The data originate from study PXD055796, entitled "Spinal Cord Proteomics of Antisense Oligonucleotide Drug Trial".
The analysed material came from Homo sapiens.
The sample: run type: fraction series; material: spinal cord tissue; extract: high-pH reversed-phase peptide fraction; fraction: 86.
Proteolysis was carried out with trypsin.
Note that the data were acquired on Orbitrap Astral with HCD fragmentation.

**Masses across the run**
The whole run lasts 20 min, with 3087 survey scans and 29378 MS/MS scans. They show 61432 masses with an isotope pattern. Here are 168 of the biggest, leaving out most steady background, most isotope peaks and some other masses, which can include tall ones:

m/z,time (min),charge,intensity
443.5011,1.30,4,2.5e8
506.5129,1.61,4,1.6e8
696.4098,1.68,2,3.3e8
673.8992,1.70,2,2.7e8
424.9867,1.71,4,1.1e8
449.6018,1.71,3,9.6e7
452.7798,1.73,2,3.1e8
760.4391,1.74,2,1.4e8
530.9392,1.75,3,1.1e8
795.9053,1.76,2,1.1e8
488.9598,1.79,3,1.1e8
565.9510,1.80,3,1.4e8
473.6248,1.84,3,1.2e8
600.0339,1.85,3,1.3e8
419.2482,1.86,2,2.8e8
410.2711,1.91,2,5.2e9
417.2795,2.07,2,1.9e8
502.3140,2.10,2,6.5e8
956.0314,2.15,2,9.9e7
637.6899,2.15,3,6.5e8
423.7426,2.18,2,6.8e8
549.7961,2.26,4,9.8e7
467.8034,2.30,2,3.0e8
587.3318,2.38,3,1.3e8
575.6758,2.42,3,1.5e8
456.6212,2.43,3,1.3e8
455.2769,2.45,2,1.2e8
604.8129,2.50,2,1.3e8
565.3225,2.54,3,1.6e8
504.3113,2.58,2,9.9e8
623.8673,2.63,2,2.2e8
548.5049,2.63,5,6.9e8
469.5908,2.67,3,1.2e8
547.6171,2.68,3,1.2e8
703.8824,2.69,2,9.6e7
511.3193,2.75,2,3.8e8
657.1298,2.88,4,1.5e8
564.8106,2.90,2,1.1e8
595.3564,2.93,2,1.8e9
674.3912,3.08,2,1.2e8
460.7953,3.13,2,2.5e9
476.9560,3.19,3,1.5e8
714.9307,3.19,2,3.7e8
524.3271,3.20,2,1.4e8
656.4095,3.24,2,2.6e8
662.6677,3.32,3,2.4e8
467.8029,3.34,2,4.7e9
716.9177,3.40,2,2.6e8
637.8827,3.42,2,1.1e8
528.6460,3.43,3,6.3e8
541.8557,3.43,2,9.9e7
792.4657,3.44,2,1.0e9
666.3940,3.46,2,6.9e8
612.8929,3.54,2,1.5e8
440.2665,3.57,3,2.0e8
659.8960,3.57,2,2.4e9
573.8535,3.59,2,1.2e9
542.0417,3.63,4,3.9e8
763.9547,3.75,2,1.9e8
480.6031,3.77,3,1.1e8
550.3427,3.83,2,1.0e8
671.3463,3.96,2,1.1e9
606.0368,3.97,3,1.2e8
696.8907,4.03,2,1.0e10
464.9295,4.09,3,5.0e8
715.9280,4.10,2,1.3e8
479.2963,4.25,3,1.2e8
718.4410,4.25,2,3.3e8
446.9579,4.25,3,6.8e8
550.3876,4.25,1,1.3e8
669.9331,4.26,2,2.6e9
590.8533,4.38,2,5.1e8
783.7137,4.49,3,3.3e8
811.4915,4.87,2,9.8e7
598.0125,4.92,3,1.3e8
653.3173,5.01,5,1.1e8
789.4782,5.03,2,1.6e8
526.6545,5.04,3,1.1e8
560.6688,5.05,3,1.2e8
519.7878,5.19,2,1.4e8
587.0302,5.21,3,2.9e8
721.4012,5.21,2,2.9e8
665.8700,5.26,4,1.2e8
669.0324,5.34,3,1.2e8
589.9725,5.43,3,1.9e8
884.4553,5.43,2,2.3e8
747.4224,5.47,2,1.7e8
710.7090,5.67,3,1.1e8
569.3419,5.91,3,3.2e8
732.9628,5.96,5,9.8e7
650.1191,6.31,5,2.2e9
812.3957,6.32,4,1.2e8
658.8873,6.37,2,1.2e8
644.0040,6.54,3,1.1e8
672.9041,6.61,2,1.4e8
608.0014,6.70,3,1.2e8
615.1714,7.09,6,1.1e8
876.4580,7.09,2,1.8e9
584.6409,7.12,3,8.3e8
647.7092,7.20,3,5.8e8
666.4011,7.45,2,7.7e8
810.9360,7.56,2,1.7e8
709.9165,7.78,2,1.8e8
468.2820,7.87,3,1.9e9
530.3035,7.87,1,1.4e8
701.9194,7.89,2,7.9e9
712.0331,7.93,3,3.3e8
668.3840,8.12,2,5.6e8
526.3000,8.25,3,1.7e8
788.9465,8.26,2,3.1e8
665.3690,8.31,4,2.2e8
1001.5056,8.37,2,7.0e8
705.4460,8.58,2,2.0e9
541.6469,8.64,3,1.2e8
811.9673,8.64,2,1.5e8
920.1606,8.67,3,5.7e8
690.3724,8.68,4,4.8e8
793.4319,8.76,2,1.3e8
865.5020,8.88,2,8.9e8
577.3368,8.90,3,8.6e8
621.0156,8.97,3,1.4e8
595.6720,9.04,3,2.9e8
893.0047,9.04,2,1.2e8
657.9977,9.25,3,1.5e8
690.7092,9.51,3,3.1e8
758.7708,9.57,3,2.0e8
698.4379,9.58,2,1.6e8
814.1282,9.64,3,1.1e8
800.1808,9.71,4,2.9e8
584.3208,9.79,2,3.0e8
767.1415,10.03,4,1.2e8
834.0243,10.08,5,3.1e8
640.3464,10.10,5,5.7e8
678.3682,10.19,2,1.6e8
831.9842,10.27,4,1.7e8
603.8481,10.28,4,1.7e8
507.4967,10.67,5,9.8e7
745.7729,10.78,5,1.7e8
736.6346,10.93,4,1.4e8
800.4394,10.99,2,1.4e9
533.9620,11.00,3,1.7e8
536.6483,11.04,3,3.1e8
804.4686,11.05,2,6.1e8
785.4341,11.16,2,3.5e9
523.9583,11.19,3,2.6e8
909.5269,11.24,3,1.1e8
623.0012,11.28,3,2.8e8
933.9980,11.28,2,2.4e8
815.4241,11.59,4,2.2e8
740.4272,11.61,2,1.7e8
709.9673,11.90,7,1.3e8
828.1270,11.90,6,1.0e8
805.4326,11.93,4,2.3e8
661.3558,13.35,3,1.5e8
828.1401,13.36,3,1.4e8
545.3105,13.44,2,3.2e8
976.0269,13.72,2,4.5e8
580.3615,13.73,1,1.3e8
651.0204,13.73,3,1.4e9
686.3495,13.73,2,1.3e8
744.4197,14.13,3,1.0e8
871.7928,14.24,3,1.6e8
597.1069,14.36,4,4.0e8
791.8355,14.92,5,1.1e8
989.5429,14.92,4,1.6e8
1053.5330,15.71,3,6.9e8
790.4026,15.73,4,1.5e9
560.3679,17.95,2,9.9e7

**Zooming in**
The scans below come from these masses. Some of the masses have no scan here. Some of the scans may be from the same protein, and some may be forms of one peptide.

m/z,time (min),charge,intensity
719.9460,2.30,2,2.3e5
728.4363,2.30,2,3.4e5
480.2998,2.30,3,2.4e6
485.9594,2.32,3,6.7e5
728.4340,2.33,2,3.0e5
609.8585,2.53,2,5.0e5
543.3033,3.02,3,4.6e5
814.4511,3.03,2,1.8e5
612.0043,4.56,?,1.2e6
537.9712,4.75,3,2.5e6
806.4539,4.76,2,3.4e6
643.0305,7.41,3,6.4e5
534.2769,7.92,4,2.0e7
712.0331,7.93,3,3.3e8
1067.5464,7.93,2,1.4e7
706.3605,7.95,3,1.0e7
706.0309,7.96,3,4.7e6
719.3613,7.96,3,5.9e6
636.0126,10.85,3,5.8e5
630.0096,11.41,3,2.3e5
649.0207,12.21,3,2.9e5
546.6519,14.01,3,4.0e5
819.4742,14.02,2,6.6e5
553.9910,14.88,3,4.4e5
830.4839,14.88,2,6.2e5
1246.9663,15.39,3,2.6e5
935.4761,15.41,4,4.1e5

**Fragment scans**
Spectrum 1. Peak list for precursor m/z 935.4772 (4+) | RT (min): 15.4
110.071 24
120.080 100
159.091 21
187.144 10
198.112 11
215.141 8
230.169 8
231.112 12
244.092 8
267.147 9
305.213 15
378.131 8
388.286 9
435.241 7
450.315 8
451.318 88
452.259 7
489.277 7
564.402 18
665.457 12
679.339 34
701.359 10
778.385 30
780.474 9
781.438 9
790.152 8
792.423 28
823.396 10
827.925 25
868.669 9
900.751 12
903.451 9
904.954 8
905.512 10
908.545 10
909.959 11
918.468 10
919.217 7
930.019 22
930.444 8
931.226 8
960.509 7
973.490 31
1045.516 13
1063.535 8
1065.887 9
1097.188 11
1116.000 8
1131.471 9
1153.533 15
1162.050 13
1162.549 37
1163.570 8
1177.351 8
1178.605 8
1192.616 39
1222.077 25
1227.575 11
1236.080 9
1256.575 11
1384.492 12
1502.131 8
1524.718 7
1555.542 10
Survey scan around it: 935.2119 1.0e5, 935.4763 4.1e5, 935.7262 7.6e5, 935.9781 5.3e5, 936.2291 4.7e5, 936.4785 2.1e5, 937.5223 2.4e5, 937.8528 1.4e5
Peptide: [+304.2071]-EMNLIATDPEHVYQFDDFFTLQDTLK[+304.2071]
Est. probability: 99%
Ion assignments: H immonium (110.07); F immonium (120.08); internal-QD (244.09); tag ion (305.21); internal-FDD (378.13); y1 (451.32); y2 (564.40); y3 (665.46); b3 (679.34); b11(2+) (778.39); y4 (780.47); b4 (792.42); b12(2+) (827.93); b5 (905.51); y5 (908.55); precursor-NH3(4+) (931.23); b14(2+) (973.49); b17-NH3(2+) (1153.53); b17(2+) (1162.05); b8 (1192.62)

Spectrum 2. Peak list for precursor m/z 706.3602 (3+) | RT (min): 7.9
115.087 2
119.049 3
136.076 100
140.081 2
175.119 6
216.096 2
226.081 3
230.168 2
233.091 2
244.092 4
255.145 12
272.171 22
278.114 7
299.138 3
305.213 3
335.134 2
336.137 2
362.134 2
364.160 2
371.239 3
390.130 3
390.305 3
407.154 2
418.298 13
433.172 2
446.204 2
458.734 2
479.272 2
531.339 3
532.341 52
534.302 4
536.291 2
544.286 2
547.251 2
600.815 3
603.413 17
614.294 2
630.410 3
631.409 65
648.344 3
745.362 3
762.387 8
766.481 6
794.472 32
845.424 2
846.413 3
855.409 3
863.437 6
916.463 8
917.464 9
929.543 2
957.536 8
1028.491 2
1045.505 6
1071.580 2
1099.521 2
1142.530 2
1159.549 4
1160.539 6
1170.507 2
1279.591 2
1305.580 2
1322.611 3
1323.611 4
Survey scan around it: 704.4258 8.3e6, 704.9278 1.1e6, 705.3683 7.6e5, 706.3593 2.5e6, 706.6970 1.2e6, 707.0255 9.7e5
Peptide: unidentified

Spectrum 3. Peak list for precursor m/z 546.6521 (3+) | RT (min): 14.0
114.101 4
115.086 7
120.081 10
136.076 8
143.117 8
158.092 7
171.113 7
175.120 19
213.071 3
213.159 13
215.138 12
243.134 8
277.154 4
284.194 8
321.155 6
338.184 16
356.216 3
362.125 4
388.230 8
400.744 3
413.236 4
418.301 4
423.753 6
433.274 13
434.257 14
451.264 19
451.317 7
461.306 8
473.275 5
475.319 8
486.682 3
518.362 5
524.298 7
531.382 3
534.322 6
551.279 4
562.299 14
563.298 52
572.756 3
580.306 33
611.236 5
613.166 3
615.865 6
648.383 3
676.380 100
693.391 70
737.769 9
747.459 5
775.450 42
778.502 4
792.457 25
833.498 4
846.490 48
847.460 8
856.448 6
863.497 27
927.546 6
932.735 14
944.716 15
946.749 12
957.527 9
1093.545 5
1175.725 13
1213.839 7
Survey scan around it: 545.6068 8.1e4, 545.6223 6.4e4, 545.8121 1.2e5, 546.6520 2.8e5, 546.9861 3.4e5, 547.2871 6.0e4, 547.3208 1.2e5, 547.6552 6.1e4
Peptide: [+304.2071]-EELVAVLELYR
Est. probability: 99%
Ion assignments: Y immonium (136.08); internal-VA-CO (143.12); y1-NH3 (158.09); internal-VA (171.11); y1 (175.12); internal-LV (213.16); internal-EL-CO (215.14); internal-EL (243.13); internal-LY (277.15); internal-LVA (284.19); y2-NH3 (321.16); y2 (338.18); internal-LEL (356.22); internal-ELVA (413.24); b1 (434.26); y3 (451.26); y8-NH3(2+) (473.28); y4-H2O (562.30); b2 (563.30); y4 (580.31); a3 (648.38); b3 (676.38); y5 (693.39); a4 (747.46); b4 (775.45); y6 (792.46); b5 (846.49); y7 (863.50); b6-H2O (927.55)

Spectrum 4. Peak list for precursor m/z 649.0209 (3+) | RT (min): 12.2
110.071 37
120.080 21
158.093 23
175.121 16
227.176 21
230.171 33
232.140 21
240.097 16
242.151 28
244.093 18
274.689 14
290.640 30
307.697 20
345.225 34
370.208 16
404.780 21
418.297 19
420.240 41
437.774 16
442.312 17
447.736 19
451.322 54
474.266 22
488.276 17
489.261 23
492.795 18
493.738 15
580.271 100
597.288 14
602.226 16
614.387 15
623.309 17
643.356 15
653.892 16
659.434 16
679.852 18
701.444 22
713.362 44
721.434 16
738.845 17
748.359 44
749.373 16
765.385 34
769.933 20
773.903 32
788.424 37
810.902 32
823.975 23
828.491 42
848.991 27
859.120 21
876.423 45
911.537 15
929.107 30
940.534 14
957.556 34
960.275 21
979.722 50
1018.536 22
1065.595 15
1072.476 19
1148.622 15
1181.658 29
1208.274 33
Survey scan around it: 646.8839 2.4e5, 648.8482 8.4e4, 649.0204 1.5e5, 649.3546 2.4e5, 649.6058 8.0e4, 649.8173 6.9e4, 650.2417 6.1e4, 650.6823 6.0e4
Peptide: [+304.2071]-DC[+57.0215]PAQLQQLLELGR
Est. probability: 99%
Ion assignments: y1-NH3 (158.09); y1 (175.12); y2 (232.14); y3 (345.23); internal-QLQ (370.21); b1 (420.24); y4 (474.27); b2 (580.27); precursor-NH3(3+) (643.36); b4 (748.36); y7 (828.49); b5 (876.42)

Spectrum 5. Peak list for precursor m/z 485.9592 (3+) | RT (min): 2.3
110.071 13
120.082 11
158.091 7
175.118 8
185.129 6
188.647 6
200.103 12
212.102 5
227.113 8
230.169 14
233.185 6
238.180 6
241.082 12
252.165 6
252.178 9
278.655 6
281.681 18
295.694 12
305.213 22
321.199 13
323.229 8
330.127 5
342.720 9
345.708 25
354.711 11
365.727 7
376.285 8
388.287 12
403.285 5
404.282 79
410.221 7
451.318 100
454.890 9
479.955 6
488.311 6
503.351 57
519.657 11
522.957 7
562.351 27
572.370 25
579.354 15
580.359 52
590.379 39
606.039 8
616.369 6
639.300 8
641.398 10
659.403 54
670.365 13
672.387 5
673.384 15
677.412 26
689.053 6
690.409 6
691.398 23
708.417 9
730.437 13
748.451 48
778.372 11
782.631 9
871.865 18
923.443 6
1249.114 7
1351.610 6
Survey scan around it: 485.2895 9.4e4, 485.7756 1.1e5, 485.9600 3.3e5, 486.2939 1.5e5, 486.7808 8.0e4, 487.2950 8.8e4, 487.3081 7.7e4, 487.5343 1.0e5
Peptide: [+304.2071]-VVSSAQEK[+304.2071]
Est. probability: 99%
Ion assignments: internal-AQ (200.10); y2-H2O(2+) (281.68); tag ion (305.21); y3-H2O(2+) (345.71); y3(2+) (354.71); a1 (376.29); b1 (404.28); y1 (451.32); precursor-H2O(3+) (479.96); b2 (503.35); y2-H2O (562.35); b3-H2O (572.37); y2 (580.36); b3 (590.38); b4-H2O (659.40); b4 (677.41); y3-H2O (690.41); y3-NH3 (691.40); y3 (708.42); b5-H2O (730.44); b5 (748.45)

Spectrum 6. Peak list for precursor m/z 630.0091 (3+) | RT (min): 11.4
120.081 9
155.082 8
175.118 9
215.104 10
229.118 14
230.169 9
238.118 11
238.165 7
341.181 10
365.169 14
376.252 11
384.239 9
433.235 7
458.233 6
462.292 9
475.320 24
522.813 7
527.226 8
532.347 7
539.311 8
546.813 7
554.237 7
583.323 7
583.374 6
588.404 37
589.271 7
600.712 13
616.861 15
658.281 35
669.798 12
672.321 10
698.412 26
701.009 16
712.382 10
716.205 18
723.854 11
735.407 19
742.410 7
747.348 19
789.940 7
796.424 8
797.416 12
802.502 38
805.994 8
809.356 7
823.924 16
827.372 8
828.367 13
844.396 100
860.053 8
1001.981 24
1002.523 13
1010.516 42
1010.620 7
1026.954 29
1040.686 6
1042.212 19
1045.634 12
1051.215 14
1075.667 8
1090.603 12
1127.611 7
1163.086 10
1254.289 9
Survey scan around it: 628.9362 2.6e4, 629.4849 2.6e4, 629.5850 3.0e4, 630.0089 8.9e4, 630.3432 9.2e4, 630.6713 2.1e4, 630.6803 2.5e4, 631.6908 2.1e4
Peptide: [+304.2071]-AVLVDLEPGTMD[-18.0106]SVR
Est. probability: 45%
Competing matches: [+304.2071]-AVLVDLEPGTMDS[-18.0106]VR (confidence 40%); none of these (confidence 15%)
The peaks do not settle the modification site.
Ion assignments, assuming the first: y1 (175.12); y7-H2O(2+) (365.17); b1 (376.25); y4 (458.23); b2 (475.32); b3 (588.40); y5 (589.27); y6-H2O (672.32); y7 (747.35); b5 (802.50); y8-NH3 (827.37); y8 (844.40)

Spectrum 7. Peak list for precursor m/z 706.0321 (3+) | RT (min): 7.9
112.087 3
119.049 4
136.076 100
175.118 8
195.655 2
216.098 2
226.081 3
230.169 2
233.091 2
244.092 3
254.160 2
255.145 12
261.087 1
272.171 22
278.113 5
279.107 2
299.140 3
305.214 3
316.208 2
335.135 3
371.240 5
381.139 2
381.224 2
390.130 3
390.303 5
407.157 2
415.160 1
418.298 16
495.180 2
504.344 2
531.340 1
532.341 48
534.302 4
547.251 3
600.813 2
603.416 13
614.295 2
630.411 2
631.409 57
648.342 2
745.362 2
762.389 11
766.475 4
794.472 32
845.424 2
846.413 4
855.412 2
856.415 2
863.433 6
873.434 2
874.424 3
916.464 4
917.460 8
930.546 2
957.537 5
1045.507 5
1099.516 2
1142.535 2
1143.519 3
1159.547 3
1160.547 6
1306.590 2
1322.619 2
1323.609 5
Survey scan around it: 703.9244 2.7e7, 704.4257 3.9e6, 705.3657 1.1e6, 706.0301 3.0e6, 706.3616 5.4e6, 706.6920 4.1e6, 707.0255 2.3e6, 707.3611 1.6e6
Peptide: [+304.2071]-INVYYNE[-18.0106]ATGGNYVPR
Est. probability: 30%
Competing matches: [+304.2071]-INVYYNEAT[-18.0106]GGNYVPR (confidence 25%); none of these (confidence 45%)
The peaks do not settle the modification site.
Ion assignments, assuming the first: R-NH3 immonium (112.09); Y immonium (136.08); y1 (175.12); internal-TGG (216.10); internal-NE[-18.0106] (226.08); y2-H2O (254.16); y2-NH3 (255.15); y2 (272.17); internal-YN (278.11); tag ion (305.21); internal-GNY (335.14); y3 (371.24); a1 (390.30); b1 (418.30); a2 (504.34); b2 (532.34); y4 (534.30); a3 (603.42); b3 (631.41); y5 (648.34); y7-NH3 (745.36); y7 (762.39); a4 (766.48); b4 (794.47); y8-H2O (845.42); y8-NH3 (846.41); y8 (863.43); y9-H2O (916.46); b5 (957.54); y10 (1045.51); y11 (1159.55); y12 (1322.62)

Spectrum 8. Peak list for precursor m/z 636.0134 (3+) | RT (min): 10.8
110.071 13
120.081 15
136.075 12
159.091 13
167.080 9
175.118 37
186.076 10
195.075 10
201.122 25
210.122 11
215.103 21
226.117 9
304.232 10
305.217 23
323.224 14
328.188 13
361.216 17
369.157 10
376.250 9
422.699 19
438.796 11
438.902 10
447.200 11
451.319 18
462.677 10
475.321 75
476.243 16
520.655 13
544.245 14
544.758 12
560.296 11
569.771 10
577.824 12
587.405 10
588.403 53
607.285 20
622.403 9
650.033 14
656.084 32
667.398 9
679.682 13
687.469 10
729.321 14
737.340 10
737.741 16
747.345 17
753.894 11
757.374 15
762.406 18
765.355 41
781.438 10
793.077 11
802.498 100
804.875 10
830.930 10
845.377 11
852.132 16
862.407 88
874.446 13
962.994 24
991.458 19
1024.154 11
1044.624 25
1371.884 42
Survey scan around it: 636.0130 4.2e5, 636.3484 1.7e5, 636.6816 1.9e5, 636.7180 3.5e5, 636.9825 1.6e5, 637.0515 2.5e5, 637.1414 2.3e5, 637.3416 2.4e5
Peptide: [+304.2071]-AVLVDLEPGTMDSVR
Est. probability: 99%
Ion assignments: y1 (175.12); internal-VD (215.10); internal-LVD (328.19); y3 (361.22); b1 (376.25); y8-H2O(2+) (422.70); b2 (475.32); y4 (476.24); b3 (588.40); y5 (607.29); b4 (687.47); y7-H2O (747.35); y14-NH3(2+) (757.37); y7 (765.36); b5 (802.50); y8-NH3 (845.38); y8 (862.41); y9 (991.46); b7 (1044.62)

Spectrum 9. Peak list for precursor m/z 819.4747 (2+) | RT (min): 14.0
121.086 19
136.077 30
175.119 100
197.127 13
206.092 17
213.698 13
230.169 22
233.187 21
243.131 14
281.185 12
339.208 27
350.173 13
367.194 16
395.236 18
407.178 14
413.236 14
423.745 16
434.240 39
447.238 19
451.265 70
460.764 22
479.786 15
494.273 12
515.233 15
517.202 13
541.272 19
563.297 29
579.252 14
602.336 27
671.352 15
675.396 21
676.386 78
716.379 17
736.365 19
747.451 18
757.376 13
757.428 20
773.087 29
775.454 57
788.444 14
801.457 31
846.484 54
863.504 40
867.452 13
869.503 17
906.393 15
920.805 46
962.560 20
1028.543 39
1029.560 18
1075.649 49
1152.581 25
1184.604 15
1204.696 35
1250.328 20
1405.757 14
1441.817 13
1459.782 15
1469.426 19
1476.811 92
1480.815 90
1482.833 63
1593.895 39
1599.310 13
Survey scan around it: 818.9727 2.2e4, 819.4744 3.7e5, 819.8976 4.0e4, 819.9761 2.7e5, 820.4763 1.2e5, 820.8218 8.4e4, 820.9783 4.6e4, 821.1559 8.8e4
The same neutral mass as scan 3, at another charge and at about the same time. The peaks in common include scan 3's b2, b3, b4, b5, y1, y3 and y7.
Peptide: [+304.2071]-EELVAVLELYR
Est. probability: 99%
Ion assignments: Y immonium (136.08); y1 (175.12); internal-ELVA (413.24); y7-NH3(2+) (423.75); y3-NH3 (434.24); y3 (451.27); b2 (563.30); b3 (676.39); a4 (747.45); b4-H2O (757.43); b4 (775.45); b5 (846.48); y7 (863.50); y8 (962.56); y9 (1075.65); y10 (1204.70)

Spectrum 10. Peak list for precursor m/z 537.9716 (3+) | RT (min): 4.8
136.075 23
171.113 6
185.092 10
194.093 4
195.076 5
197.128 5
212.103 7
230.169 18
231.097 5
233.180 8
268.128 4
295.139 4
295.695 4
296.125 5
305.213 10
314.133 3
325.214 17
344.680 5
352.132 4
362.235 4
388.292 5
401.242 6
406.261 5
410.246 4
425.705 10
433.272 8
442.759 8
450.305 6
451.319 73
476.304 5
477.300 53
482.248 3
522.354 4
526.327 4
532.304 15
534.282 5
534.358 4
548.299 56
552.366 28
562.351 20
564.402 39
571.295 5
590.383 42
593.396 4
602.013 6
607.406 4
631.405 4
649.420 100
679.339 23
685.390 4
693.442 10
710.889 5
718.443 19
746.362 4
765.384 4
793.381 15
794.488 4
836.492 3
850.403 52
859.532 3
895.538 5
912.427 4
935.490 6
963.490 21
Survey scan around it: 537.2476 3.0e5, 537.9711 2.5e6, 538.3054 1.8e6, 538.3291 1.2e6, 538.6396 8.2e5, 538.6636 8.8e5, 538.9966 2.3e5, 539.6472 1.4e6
Peptide: [+304.2071]-GADMNGLPTK[+304.2071]
Est. probability: 99%
Ion assignments: internal-GL (171.11); tag ion (305.21); y3(2+) (325.21); b1 (362.24); b2 (433.27); y1 (451.32); y2-H2O (534.36); b3 (548.30); y2 (552.37); y3-H2O (631.41); y3 (649.42); b4 (679.34); a5 (765.38); b5 (793.38); b6 (850.40); a7 (935.49); b7 (963.49)
Probable second peptide in the scan: [+304.2071]-TAIQTTEIK[+304.2071] (3+), giving b2 (477.30); y2 (564.40); b3 (590.38); y3 (693.44); b4 (718.44); y4 (794.49); y5 (895.54)

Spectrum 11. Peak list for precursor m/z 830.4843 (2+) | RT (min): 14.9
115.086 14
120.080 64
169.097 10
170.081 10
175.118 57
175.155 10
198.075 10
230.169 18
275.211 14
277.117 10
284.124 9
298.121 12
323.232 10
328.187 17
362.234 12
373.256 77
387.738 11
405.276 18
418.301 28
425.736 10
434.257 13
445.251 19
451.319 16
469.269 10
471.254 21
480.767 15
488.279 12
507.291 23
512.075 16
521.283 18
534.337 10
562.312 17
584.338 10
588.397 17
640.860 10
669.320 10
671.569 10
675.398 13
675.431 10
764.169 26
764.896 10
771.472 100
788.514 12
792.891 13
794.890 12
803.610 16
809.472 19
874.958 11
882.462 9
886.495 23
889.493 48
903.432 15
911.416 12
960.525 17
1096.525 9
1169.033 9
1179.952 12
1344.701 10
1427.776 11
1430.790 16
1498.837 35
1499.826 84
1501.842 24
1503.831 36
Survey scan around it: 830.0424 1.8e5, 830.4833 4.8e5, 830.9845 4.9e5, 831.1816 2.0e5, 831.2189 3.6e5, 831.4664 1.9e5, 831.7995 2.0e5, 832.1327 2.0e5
Peptide: [+304.2071]-GAELVDAVLDVVR
Est. probability: 99%
Ion assignments: y1 (175.12); internal-LVD (328.19); b1 (362.23); y3 (373.26); a2 (405.28); y4-NH3 (471.25); y4 (488.28); b3 (562.31); y5-NH3 (584.34); y12-H2O(2+) (640.86); b4 (675.40); y7 (771.47); y8 (886.50); b6 (889.49); b7 (960.53)

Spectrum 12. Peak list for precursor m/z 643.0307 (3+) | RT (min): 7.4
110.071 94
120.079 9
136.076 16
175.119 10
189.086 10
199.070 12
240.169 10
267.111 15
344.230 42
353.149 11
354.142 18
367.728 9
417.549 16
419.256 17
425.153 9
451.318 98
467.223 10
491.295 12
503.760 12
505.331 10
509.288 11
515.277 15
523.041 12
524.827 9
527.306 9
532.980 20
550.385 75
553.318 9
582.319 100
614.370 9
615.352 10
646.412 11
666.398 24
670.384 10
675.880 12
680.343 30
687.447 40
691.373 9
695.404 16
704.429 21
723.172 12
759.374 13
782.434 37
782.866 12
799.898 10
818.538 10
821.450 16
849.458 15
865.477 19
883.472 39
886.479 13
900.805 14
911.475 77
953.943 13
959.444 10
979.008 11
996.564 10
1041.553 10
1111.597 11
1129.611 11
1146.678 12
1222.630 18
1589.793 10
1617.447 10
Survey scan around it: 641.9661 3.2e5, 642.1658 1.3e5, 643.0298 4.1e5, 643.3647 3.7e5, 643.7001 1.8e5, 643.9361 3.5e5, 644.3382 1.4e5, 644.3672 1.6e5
Peptide: [+304.2071]-NYLSELSEHVK[+304.2071]
Est. probability: 99%
Ion assignments: H immonium (110.07); Y immonium (136.08); y3(2+) (344.23); internal-SEH (354.14); b1 (419.26); y1 (451.32); internal-LSEH (467.22); y2 (550.39); b2 (582.32); b9-H2O(2+) (680.34); y3 (687.45); b3 (695.40); b4 (782.43); b5 (911.48); b7 (1111.60); b8-H2O (1222.63)

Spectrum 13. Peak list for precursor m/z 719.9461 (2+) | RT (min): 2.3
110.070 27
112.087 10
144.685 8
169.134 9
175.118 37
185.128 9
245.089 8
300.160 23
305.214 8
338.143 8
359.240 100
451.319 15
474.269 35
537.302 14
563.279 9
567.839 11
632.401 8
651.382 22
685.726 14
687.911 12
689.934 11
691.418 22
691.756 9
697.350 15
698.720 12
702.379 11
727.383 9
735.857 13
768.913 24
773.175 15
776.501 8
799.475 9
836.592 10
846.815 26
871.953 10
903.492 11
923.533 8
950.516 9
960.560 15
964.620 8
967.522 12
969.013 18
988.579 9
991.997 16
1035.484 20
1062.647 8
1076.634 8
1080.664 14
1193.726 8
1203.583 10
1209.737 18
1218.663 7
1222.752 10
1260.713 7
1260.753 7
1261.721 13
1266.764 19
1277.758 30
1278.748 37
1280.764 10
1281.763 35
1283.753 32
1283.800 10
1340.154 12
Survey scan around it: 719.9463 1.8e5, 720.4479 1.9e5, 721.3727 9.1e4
Peptide: [+304.2071]-K[+304.2071]VEDLAR
Est. probability: 95%
Ion assignments: R-NH3 immonium (112.09); y1 (175.12); tag ion (305.21); y3 (359.24); y4 (474.27); y6 (702.38); b2 (836.59); b4-H2O (1062.65); b4 (1080.66); b5 (1193.73)

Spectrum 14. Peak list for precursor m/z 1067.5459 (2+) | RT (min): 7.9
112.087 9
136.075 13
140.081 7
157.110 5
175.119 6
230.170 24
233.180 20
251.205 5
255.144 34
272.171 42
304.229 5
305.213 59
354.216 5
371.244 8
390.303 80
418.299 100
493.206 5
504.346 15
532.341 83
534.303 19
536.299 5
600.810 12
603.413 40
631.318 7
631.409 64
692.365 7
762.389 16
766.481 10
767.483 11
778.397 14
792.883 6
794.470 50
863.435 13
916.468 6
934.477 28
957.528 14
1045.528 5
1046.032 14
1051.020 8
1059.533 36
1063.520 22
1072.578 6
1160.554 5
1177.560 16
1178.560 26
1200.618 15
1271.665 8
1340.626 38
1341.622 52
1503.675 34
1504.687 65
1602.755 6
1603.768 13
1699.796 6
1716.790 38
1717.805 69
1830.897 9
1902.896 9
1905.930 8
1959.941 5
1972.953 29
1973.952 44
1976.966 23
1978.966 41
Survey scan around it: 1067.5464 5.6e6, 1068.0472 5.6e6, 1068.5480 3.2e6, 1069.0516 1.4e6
Peptide: [+304.2071]-INVYYNEATGGNYVPR
Est. probability: 99%
Ion assignments: R-NH3 immonium (112.09); Y immonium (136.08); y1 (175.12); y2-NH3 (255.14); y2 (272.17); tag ion (305.21); y3-NH3 (354.22); y3 (371.24); a1 (390.30); b1 (418.30); a2 (504.35); b2 (532.34); y4 (534.30); a3 (603.41); y5-NH3 (631.32); b3 (631.41); y7 (762.39); a4 (766.48); y14-H2O(2+) (792.88); b4 (794.47); y8 (863.44); y9-H2O (916.47); y9 (934.48); b5 (957.53); y10 (1063.52); y11 (1177.56); b7 (1200.62); b8 (1271.67); y12 (1340.63); y12+i (1341.62); y13 (1503.68); y14 (1602.76); y15 (1716.79); y15+i (1717.81)

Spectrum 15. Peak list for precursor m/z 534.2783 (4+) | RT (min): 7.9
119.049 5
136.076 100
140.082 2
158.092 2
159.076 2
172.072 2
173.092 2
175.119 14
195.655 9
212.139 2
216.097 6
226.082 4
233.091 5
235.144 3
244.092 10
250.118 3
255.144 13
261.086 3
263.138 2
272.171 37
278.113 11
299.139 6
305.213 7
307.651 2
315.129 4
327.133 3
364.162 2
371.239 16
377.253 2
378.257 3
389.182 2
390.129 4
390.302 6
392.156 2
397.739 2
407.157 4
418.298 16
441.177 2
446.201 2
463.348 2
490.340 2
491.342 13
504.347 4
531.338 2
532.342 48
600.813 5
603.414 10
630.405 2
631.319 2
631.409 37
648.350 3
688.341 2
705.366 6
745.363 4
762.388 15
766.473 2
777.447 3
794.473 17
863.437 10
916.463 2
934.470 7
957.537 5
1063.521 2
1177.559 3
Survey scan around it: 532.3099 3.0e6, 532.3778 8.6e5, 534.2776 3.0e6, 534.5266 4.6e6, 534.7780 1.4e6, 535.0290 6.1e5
The same neutral mass as scan 14, at another charge and at about the same time. The peaks in common include scan 14's y1, y2, y3, y7, y8, y9, y10 and y11.
Peptide: [+304.2071]-INVYYNEATGGNYVPR
Est. probability: 99%
Ion assignments: Y immonium (136.08); y1-NH3 (158.09); internal-TG (159.08); internal-GN (172.07); internal-AT (173.09); y1 (175.12); internal-TGG (216.10); internal-NE-H2O (226.08); internal-VY-CO (235.14); internal-NE (244.09); internal-YN-CO (250.12); y2-NH3 (255.14); internal-VY (263.14); y2 (272.17); internal-YN (278.11); internal-YY-CO (299.14); tag ion (305.21); internal-NEA (315.13); internal-YY (327.13); y3 (371.24); a1 (390.30); internal-GGNY (392.16); internal-YNE (407.16); b1 (418.30); internal-YYN (441.18); a2 (504.35); b2 (532.34); a3 (603.41); y5-NH3 (631.32); b3 (631.41); y5 (648.35); y6-NH3 (688.34); y6 (705.37); y7-NH3 (745.36); y7 (762.39); a4 (766.47); b4-NH3 (777.45); b4 (794.47); y8 (863.44); y9-H2O (916.46); y9 (934.47); b5 (957.54); y10 (1063.52); y11 (1177.56)

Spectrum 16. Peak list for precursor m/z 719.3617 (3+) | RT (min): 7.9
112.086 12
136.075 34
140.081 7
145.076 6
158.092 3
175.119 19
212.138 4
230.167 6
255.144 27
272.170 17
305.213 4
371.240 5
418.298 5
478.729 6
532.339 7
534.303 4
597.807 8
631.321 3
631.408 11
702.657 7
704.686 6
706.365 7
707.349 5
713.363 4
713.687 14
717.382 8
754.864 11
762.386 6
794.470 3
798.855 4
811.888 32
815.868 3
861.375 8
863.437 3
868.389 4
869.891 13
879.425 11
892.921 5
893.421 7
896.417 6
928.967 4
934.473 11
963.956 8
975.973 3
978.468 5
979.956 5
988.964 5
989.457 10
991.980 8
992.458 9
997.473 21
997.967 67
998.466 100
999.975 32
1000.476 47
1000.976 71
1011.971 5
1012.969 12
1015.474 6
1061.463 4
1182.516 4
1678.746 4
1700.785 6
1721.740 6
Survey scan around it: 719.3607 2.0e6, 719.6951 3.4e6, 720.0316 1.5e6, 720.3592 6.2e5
Against scan 15, the neutral mass is about 21.98 Da heavier. Shared peaks include scan 15's b3, b4, y1, y2, y3, y7, y8 and y9.
Peptide: [+304.2071]-INVYYNEATGGNYVPR, carrying a sodium ion in place of a proton (+21.982 Da) at an undetermined site
Est. probability: 90%
Ion assignments: R-NH3 immonium (112.09); Y immonium (136.08); y1-NH3 (158.09); y1 (175.12); y2-NH3 (255.14); y2 (272.17); tag ion (305.21); y3 (371.24); b1 (418.30); b2 (532.34); y4 (534.30); y5-NH3 (631.32); b3 (631.41); precursor-H2O(3+) (713.36); precursor-NH3(3+) (713.69); y7 (762.39); b4 (794.47); y15-NH3(2+) (861.38); y8 (863.44); y15(2+) (869.89); y9 (934.47); y11-NH3 (1182.52); y15-NH3 (1721.74)

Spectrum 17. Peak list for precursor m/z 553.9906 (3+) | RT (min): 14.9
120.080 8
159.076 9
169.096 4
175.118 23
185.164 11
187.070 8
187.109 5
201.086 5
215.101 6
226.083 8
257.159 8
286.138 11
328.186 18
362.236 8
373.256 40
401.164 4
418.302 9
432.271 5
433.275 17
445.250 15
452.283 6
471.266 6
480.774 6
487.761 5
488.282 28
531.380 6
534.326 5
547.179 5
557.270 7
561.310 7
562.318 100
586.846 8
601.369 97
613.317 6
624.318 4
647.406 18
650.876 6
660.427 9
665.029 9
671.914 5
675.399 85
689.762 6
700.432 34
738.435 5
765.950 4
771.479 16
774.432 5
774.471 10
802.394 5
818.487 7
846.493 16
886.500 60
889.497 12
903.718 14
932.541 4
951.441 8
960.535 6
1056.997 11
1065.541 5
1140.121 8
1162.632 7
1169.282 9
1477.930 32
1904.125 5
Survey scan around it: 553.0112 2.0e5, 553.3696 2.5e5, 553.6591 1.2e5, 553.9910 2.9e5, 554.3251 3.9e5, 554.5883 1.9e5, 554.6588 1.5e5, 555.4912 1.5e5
The same neutral mass as scan 11, at another charge and at about the same time. The peaks in common include that scan's b4, b6, b7, y1, y3, y4, y7 and y8.
Peptide: [+304.2071]-GAELVDAVLDVVR
Est. probability: 99%
Ion assignments: internal-DA-CO (159.08); y1 (175.12); internal-DA (187.07); internal-VD-CO (187.11); internal-AE (201.09); internal-VD (215.10); y2-NH3 (257.16); internal-VDA (286.14); internal-LVD (328.19); b1 (362.24); y3 (373.26); b2 (433.28); y4 (488.28); a3 (534.33); b3 (562.32); y5 (601.37); a4 (647.41); b4 (675.40); y6 (700.43); y7 (771.48); b5 (774.47); y8 (886.50); b6 (889.50); a7 (932.54); b7 (960.54)

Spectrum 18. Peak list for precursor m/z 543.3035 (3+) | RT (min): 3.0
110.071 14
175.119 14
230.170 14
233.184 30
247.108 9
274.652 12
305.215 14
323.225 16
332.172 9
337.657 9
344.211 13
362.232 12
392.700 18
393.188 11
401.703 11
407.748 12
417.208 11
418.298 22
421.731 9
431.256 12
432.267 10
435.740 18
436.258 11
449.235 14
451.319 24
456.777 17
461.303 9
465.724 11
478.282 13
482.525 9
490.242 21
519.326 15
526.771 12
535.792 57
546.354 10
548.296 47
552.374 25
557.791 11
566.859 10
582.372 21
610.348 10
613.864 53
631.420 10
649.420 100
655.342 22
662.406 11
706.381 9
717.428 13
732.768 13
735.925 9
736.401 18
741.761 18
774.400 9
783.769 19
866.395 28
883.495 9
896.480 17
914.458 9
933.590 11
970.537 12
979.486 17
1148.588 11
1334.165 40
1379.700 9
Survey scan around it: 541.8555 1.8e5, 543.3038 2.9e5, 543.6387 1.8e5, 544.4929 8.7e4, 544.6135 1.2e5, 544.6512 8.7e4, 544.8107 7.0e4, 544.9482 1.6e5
Against scan 10, this peptide measures about 16.00 Da heavier. Shared peaks include that scan's b1, b3, y1, y2 and y3. Moved by the same mass: scan 10's b6 to 866.40, b7 to 979.49.
Peptide: [+304.2071]-GADM[+15.9949]NGLPTK[+304.2071]
Est. probability: 99%
Ion assignments: tag ion (305.22); b1 (362.23); y1 (451.32); b3 (548.30); y2 (552.37); y3-H2O (631.42); y3 (649.42); b6 (866.40); b7 (979.49)

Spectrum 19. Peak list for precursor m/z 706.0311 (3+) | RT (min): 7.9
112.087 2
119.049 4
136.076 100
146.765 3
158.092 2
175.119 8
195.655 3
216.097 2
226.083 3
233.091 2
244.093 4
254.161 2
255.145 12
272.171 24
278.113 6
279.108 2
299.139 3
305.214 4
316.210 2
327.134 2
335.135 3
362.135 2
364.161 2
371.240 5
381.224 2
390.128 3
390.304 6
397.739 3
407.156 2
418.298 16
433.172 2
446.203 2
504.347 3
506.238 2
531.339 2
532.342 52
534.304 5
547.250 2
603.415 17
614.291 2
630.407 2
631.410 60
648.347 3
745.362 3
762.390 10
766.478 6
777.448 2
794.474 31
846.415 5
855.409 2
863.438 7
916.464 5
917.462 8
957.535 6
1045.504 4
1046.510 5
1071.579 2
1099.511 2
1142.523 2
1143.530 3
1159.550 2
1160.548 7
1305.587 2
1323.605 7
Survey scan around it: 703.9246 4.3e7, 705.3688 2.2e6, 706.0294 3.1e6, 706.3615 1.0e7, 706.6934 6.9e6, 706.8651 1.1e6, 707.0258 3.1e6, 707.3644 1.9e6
Against scan 14, the neutral mass is about 18.01 Da lighter. The peaks in common include scan 14's b4, b5, y1, y2, y3, y4, y7 and y8. Moved by the same mass: that scan's y10 to 1045.50, y11 to 1159.55.
Peptide: [+304.2071]-INVYYNE[-18.0106]ATGGNYVPR
Est. probability: 75%
Competing matches: none of these (confidence 25%)
Ion assignments: R-NH3 immonium (112.09); Y immonium (136.08); y1-NH3 (158.09); y1 (175.12); internal-TGG (216.10); internal-NE[-18.0106] (226.08); y2-H2O (254.16); y2-NH3 (255.15); y2 (272.17); internal-YN (278.11); internal-YY-CO (299.14); tag ion (305.21); internal-YY (327.13); internal-GNY (335.14); y3 (371.24); a1 (390.30); b1 (418.30); a2 (504.35); b2 (532.34); y4 (534.30); a3 (603.42); b3 (631.41); y5 (648.35); y7-NH3 (745.36); y7 (762.39); a4 (766.48); b4-NH3 (777.45); b4 (794.47); y8-NH3 (846.42); y8 (863.44); y9-H2O (916.46); b5 (957.54); y10 (1045.50); b6 (1071.58); y11-NH3 (1142.52); y11-NH3+i (1143.53); y11 (1159.55); y12-NH3 (1305.59)

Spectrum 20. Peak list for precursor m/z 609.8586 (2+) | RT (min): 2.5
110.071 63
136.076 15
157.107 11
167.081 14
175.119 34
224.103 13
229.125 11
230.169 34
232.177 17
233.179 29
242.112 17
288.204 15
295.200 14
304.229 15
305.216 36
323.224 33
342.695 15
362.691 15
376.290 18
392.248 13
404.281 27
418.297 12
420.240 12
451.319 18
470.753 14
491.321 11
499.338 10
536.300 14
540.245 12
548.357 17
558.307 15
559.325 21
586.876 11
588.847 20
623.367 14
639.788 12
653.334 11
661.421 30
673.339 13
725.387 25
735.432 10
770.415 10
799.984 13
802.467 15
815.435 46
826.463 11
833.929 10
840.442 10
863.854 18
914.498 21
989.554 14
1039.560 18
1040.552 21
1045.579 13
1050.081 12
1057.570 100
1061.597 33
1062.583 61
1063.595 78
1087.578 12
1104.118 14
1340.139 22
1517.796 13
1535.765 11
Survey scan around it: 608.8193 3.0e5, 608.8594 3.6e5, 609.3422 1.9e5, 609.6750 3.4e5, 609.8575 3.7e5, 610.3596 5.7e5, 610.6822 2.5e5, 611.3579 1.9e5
Peptide: [+304.2071]-VSGIGPSAAR
Est. probability: 90%
Ion assignments: y1-H2O (157.11); y1 (175.12); y2-NH3 (229.13); tag ion (305.22); a1 (376.29); b1 (404.28); b2 (491.32); y6 (558.31); b4 (661.42); y9 (815.44)

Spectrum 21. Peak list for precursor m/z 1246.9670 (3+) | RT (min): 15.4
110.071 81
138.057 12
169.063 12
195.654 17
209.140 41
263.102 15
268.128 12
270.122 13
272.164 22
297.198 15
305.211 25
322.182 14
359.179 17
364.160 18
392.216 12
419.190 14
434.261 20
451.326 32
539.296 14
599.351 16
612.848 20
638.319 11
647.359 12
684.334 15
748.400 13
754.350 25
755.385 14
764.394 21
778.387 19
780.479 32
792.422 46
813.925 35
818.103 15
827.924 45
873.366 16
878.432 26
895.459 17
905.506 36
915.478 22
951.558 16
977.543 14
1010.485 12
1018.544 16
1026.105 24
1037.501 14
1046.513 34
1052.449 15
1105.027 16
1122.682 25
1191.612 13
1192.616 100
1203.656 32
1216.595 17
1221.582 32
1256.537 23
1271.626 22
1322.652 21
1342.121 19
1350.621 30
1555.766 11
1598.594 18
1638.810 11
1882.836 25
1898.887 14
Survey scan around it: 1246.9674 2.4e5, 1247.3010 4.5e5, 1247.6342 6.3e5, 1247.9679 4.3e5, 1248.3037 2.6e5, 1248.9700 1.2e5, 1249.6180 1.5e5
The same neutral mass as scan 1, in a different charge state and at about the same time. The peaks in common include scan 1's b4, b5, b8, b11(2+), b12(2+), y1 and y4.
Peptide: [+304.2071]-EMNLIATDPEHVYQFDDFFTLQDTLK[+304.2071]
Est. probability: 90%
Ion assignments: H immonium (110.07); tag ion (305.21); internal-PEH (364.16); b1 (434.26); y1 (451.33); internal-PEHVYQ (754.35); b11(2+) (778.39); y4 (780.48); b4 (792.42); b12(2+) (827.92); b5 (905.51); y7 (1122.68); b8 (1192.62); y17-H2O(2+) (1216.60); y19-H2O(2+) (1322.65); b20-H2O(2+) (1350.62); b11 (1555.77)

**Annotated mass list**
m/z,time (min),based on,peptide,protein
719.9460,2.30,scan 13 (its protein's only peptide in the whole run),[+304.2071]-K[+304.2071]VEDLAR,DDX18 (rests on one peptide)
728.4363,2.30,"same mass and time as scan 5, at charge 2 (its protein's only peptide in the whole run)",[+304.2071]-VVSSAQEK[+304.2071],PHYKPL (rests on one peptide)
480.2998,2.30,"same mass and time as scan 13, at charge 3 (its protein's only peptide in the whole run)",[+304.2071]-K[+304.2071]VEDLAR,DDX18 (rests on one peptide)
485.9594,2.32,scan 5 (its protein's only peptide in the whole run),[+304.2071]-VVSSAQEK[+304.2071],PHYKPL (rests on one peptide)
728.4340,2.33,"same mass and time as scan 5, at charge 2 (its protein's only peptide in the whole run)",[+304.2071]-VVSSAQEK[+304.2071],PHYKPL (rests on one peptide)
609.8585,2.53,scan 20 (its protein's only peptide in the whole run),[+304.2071]-VSGIGPSAAR,POLB (rests on one peptide)
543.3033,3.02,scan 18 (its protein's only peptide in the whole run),[+304.2071]-GADM[+15.9949]NGLPTK[+304.2071],C18orf32 (rests on one peptide)
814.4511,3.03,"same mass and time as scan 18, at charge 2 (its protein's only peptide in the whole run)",[+304.2071]-GADM[+15.9949]NGLPTK[+304.2071],C18orf32 (rests on one peptide)
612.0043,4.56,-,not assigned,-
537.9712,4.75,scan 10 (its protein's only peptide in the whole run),[+304.2071]-GADMNGLPTK[+304.2071],C18orf32 (rests on one peptide)
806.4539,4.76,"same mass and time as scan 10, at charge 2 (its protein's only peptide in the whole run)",[+304.2071]-GADMNGLPTK[+304.2071],C18orf32 (rests on one peptide)
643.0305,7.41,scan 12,[+304.2071]-NYLSELSEHVK[+304.2071],ARHGAP1
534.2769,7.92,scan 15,[+304.2071]-INVYYNEATGGNYVPR,TUBB4A
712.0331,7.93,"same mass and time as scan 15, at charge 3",[+304.2071]-INVYYNEATGGNYVPR,TUBB4A
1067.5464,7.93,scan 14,[+304.2071]-INVYYNEATGGNYVPR,TUBB4A
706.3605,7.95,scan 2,not assigned,-
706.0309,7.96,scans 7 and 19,[+304.2071]-INVYYNE[-18.0106]ATGGNYVPR (uncertain),"TUBB4A, if the peptide is right"
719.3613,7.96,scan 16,[+304.2071]-INVYYNEATGGNYVPR with a sodium ion in place of a proton (+21.982 Da) (unlocalised),TUBB4A
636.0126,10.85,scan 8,[+304.2071]-AVLVDLEPGTMDSVR,TUBB4A (or a close relative)
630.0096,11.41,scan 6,[+304.2071]-AVLVDLEPGTMD[-18.0106]SVR (site uncertain),TUBB4A (or a close relative)
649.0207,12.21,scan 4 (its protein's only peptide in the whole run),[+304.2071]-DC[+57.0215]PAQLQQLLELGR,HFE (rests on one peptide)
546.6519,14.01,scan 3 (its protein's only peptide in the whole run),[+304.2071]-EELVAVLELYR,TPCN1 (rests on one peptide)
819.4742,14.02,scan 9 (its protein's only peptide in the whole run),[+304.2071]-EELVAVLELYR,TPCN1 (rests on one peptide)
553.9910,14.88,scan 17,[+304.2071]-GAELVDAVLDVVR,TUBB4A (or a close relative)
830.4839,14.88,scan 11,[+304.2071]-GAELVDAVLDVVR,TUBB4A (or a close relative)
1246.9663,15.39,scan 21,[+304.2071]-EMNLIATDPEHVYQFDDFFTLQDTLK[+304.2071],COL28A1
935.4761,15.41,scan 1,[+304.2071]-EMNLIATDPEHVYQFDDFFTLQDTLK[+304.2071],COL28A1

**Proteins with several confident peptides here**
- Scans 6, 8, 11, 14, 15, 16 and 17: 3 peptides of Tubulin beta-4A chain (TUBB4A, P04350). These scans cover residues 47-77 and 109-121 of its 444 residues. 2 of the peptides could also come from a close relative. Scans 7 and 19 may belong here too.